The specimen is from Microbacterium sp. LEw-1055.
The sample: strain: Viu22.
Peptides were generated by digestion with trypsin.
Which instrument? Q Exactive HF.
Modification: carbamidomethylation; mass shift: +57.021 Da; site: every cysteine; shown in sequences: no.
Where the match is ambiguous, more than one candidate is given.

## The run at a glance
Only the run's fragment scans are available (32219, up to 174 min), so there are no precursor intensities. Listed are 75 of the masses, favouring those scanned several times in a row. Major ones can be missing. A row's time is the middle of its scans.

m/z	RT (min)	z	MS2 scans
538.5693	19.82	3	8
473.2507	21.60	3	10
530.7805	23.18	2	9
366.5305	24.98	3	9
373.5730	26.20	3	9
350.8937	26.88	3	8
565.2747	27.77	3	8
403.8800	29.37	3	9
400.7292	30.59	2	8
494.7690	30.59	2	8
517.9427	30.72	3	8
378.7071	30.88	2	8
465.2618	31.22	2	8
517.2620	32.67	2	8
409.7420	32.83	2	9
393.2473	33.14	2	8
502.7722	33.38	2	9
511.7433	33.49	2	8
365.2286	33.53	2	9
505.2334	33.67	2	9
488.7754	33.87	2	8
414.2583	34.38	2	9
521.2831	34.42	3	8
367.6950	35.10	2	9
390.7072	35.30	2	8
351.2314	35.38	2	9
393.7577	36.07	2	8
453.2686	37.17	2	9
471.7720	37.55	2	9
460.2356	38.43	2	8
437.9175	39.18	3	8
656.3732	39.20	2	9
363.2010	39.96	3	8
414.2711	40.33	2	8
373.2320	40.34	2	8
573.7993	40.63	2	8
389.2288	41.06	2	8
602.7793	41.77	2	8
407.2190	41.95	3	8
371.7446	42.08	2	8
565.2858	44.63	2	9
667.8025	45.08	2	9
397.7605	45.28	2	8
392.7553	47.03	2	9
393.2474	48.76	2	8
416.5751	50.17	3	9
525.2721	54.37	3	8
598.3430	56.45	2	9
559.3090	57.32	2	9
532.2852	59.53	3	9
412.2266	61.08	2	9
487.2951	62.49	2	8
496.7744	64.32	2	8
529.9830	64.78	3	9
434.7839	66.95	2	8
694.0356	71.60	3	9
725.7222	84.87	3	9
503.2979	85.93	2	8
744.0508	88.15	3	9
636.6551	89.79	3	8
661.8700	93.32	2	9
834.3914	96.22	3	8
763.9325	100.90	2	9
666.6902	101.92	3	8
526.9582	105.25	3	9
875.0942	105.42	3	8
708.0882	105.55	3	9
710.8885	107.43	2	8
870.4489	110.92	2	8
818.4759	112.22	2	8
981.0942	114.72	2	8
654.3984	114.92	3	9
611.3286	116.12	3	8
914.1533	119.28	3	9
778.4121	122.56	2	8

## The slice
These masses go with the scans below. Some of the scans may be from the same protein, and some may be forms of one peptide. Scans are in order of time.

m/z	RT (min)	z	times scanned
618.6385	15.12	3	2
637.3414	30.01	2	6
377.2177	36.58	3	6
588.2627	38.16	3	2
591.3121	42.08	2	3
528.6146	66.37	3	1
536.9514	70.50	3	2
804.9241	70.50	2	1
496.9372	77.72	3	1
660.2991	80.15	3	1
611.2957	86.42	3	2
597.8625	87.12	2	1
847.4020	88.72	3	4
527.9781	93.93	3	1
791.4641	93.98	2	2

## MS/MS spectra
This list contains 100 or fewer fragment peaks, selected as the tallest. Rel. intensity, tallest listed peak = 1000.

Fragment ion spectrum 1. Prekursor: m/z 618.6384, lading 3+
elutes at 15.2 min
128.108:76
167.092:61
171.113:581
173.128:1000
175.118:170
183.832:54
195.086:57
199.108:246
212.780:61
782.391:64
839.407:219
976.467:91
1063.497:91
First choice: SIPTPTGHSHGHENNIR
Assignment confidence: strong
Matched peaks: y1 at 175.118; y6 at 782.391; y7 at 839.407; y8 at 976.467; y9 at 1063.497; a2 at 173.128; internal GH-CO at 167.092; internal PT-CO at 171.113; internal GH at 195.086; internal PT at 199.108

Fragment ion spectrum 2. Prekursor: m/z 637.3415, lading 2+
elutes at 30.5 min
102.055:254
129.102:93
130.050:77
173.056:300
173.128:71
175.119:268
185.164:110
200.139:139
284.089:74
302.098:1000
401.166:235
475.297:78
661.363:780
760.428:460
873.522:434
First choice: DGEVLVGETAKR
Assignment confidence: very strong
From: Chaperone protein DnaK (dnaK, A0A147F7I9, Microbacterium testaceum)
Matched peaks: y1 at 175.119; y4 at 475.297; y6 at 661.363; y7 at 760.428; y8 at 873.522; b2 at 173.056; b3 at 302.098; b4 at 401.166; b3-H2O at 284.089; internal AK at 200.139; imm E at 102.055

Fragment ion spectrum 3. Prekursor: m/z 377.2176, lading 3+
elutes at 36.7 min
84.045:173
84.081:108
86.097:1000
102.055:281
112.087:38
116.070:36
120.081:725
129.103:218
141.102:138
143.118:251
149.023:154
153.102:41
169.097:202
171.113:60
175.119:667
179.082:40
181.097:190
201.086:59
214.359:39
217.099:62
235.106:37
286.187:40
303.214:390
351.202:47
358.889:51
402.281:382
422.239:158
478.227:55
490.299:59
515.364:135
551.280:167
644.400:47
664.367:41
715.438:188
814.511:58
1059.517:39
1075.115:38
First choice: M(ox)PAVAELVKR
Assignment confidence: very strong
From: a variant or close relative of Chaperone protein DnaK (dnaK, A0A147F7I9, Microbacterium testaceum)
Matched peaks: y1 at 175.119; y2 at 303.214; y3 at 402.281; y4 at 515.364; y5 at 644.400; y6 at 715.438; y7 at 814.511; y2-NH3 at 286.187; b2-CH4SO at 181.097; b4-CH4SO at 351.202; b5-CH4SO at 422.239; b6-CH4SO at 551.280; b7-CH4SO at 664.367; a2 at 217.099; internal PA-CO at 141.102; internal AV-CO at 143.118; internal PA at 169.097; internal AV at 171.113; internal AE at 201.086; imm E-H2O at 84.045; imm K-NH3 at 84.081; imm L/I at 86.097; imm E at 102.055; imm R-NH3 at 112.087

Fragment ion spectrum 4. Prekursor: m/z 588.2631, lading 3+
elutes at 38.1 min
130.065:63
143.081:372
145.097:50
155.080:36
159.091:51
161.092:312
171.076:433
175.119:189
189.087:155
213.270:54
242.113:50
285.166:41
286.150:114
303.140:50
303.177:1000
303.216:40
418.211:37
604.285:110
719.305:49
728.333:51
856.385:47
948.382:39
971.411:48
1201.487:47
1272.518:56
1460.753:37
First choice: STAGDNRLGGDDWDQR
Assignment confidence: strong
From: a variant or close relative of Chaperone protein DnaK (dnaK, A0A147F7I9, Microbacterium testaceum)
Matched peaks: y1 at 175.119; y2 at 303.177; y4 at 604.285; y5 at 719.305; y8 at 948.382; b2 at 189.087; y2-H2O at 285.166; y2-NH3 at 286.150; b2-H2O at 171.076; b3-H2O at 242.113; a2 at 161.092; imm W at 159.091

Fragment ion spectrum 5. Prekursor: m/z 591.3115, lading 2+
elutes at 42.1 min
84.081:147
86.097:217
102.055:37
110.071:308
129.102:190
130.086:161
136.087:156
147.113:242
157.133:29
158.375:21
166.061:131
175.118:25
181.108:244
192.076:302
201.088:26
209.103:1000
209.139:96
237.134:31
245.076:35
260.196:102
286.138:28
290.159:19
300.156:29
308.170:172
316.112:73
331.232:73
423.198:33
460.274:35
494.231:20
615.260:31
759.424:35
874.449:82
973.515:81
First choice: AHVDAIDEALK
Assignment confidence: very strong
Matched peaks: y1 at 147.113; y2 at 260.196; y3 at 331.232; y4 at 460.274; y7 at 759.424; y8 at 874.449; y9 at 973.515; b2 at 209.103; b3 at 308.170; b4 at 423.198; b5 at 494.231; y1-H2O at 129.102; y1-NH3 at 130.086; b3-H2O at 290.159; a2 at 181.108; internal EA at 201.088; internal HV-CO at 209.139; internal HV at 237.134; internal DE at 245.076; internal VDA at 286.138; internal DAI at 300.156; internal DEA at 316.112; imm K-NH3 at 84.081; imm L/I at 86.097; imm E at 102.055; imm H at 110.071

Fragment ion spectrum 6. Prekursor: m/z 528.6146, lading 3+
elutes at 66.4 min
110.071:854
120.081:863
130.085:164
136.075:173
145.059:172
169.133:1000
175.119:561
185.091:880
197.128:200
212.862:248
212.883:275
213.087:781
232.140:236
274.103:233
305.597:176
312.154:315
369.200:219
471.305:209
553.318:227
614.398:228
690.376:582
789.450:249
First choice: PDPVDSALVHALHGR
Assignment confidence: very strong
Matched peaks: y1 at 175.119; y2 at 232.140; y3 at 369.200; y5 at 553.318; y6 at 690.376; y7 at 789.450; b2 at 213.087; a2 at 185.091; internal PV-CO at 169.133; internal PV at 197.128; internal DSA at 274.103; internal DPV at 312.154; imm H at 110.071

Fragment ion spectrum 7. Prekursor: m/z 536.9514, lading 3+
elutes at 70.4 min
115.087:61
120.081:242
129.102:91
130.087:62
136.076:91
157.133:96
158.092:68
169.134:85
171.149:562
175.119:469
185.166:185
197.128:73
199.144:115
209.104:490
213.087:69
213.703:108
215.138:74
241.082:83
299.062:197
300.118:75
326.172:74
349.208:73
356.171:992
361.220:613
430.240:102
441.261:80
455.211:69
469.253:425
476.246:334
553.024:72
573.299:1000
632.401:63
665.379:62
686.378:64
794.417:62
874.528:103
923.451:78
First choice: AHFIPVEELPDSVR
Assignment confidence: very strong
Matched peaks: y1 at 175.119; y3 at 361.220; y4 at 476.246; y5 at 573.299; y6 at 686.378; b2 at 209.104; b3 at 356.171; b4 at 469.253; b6 at 665.379; b7 at 794.417; b8 at 923.451; y1-NH3 at 158.092; a4 at 441.261; internal PV-CO at 169.134; internal PV at 197.128; internal PD at 213.087; internal PDS at 300.118; internal PVE at 326.172; internal PVEE at 455.211; imm F at 120.081

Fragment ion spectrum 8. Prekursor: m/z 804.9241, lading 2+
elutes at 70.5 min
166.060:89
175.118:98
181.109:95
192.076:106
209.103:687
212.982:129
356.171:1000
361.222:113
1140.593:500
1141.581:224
Same neutral mass as scan 7, at another charge and at about the same time. The peaks in common include scan 7's b2, b3, y1 and y3.
First choice: AHFIPVEELPDSVR
Assignment confidence: strong
Matched peaks: y1 at 175.118; y3 at 361.222; y10 at 1140.593; b2 at 209.103; b3 at 356.171; a2 at 181.109

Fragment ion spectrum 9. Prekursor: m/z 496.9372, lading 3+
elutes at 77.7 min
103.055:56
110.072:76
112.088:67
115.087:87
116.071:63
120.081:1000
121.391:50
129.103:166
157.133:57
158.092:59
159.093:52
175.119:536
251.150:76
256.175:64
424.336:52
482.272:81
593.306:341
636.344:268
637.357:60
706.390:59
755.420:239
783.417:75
First choice: RVPEPGFIGVFDR
Assignment confidence: strong
Other contenders: RLPDPGFIGVFDR [very weak]
Matched peaks (top candidate): y1 at 175.119; y5 at 593.306; y6 at 706.390; b2 at 256.175; b4 at 482.272; b6 at 636.344; b7 at 783.417; y1-NH3 at 158.092; b2-NH3²⁺ at 120.081; a7 at 755.420; imm R-NH3 at 112.088

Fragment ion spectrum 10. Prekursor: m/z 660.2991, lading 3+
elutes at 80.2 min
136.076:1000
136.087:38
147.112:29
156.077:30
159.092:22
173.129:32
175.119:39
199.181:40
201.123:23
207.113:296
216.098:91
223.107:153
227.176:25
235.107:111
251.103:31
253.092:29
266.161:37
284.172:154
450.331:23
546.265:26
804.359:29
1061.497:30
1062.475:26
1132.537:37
First choice: YASYTNFAGSIEEFDHK
Assignment confidence: strong
Matched peaks: y1 at 147.112; y2 at 284.172; y4 at 546.265; y6 at 804.359; y9 at 1061.497; y10 at 1132.537; b2 at 235.107; y2-H2O at 266.161; a2 at 207.113; internal SI-CO at 173.129; internal SI at 201.123; internal TN at 216.098; internal SY-CO at 223.107; internal SY at 251.103; internal DH at 253.092; imm Y at 136.076

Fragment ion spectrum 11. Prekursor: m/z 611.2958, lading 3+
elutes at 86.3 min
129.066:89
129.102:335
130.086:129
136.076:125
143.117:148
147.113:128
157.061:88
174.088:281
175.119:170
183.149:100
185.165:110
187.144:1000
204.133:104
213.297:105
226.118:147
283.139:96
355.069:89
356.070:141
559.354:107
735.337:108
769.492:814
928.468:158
First choice: no confident match

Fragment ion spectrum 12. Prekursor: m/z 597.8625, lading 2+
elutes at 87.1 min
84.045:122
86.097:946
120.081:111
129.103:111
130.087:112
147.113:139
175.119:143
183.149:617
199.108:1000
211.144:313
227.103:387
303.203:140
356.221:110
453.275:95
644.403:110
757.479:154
First choice: PEPIIELVGVK with an M+1 precursor
Assignment confidence: very strong
Matched peaks: y1 at 147.113; y3 at 303.203; y6 at 644.403; y7 at 757.479; b2 at 227.103; y1-H2O at 129.103; y1-NH3 at 130.087; a2 at 199.108; internal PI-CO at 183.149; internal PI at 211.144; internal IIE at 356.221; imm E-H2O at 84.045; imm L/I at 86.097

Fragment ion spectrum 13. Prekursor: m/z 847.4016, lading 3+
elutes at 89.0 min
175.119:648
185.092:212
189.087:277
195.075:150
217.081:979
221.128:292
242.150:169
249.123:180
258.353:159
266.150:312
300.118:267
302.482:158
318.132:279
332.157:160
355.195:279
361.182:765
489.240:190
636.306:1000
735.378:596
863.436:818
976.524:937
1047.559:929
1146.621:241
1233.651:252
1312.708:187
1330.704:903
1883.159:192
First choice: SETFTTADDNQPSVAIQVFQGER
Assignment confidence: very strong
From: Chaperone protein DnaK (dnaK, A0A147F7I9, Microbacterium testaceum)
Matched peaks: y1 at 175.119; y3 at 361.182; y4 at 489.240; y5 at 636.306; y6 at 735.378; y7 at 863.436; y8 at 976.524; y9 at 1047.559; y10 at 1146.621; y11 at 1233.651; y12 at 1330.704; b2 at 217.081; b3 at 318.132; y12-H2O at 1312.708; b3-H2O at 300.118; a2 at 189.087; internal PS at 185.092; internal TF-CO at 221.128; internal IQ at 242.150; internal TF at 249.123; internal PSVA at 355.195

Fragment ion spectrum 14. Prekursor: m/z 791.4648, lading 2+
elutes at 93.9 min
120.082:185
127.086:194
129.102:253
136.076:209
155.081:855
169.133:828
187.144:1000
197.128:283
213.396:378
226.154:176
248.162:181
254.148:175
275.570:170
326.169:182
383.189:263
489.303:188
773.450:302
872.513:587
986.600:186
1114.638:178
First choice: TLGPVEIVVANAGITK
Assignment confidence: strong
Matched peaks: y2 at 248.162; y5 at 489.303; y8 at 773.450; y9 at 872.513; y11 at 1114.638; y1-H2O at 129.102; b2-H2O at 197.128; b3-H2O at 254.148; a2 at 187.144; internal GP-CO at 127.086; internal GP at 155.081; internal PVE at 326.169; internal GPVE at 383.189

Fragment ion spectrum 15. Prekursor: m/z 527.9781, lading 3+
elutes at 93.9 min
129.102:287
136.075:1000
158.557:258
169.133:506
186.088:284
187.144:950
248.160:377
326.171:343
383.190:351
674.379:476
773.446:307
First choice: TLGPVEIVVANAGITK
Assignment confidence: weak
Matched peaks: y2 at 248.160; y7 at 674.379; y8 at 773.446; y1-H2O at 129.102; a2 at 187.144; internal AN at 186.088; internal PVE at 326.171; internal GPVE at 383.190

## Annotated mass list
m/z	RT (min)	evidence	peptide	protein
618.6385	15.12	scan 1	SIPTPTGHSHGHENNIR	-
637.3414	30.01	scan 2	DGEVLVGETAKR	dnaK
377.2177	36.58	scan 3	M(ox)PAVAELVKR	a variant or close relative of dnaK
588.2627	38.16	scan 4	STAGDNRLGGDDWDQR	a variant or close relative of dnaK
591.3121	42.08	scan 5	AHVDAIDEALK	-
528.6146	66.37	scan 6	PDPVDSALVHALHGR	-
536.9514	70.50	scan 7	AHFIPVEELPDSVR	-
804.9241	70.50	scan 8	AHFIPVEELPDSVR	-
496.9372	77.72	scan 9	RVPEPGFIGVFDR	-
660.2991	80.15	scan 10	YASYTNFAGSIEEFDHK	-
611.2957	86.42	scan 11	unlabelled	-
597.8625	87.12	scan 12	PEPIIELVGVK with an M+1 precursor	-
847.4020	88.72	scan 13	SETFTTADDNQPSVAIQVFQGER	dnaK
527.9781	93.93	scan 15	TLGPVEIVVANAGITK (uncertain)	-
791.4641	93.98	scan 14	TLGPVEIVVANAGITK	-

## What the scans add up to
- Scans 2, 3, 4 and 13: 4 peptides of Chaperone protein DnaK (dnaK, A0A147F7I9, Microbacterium testaceum) or of its close relatives.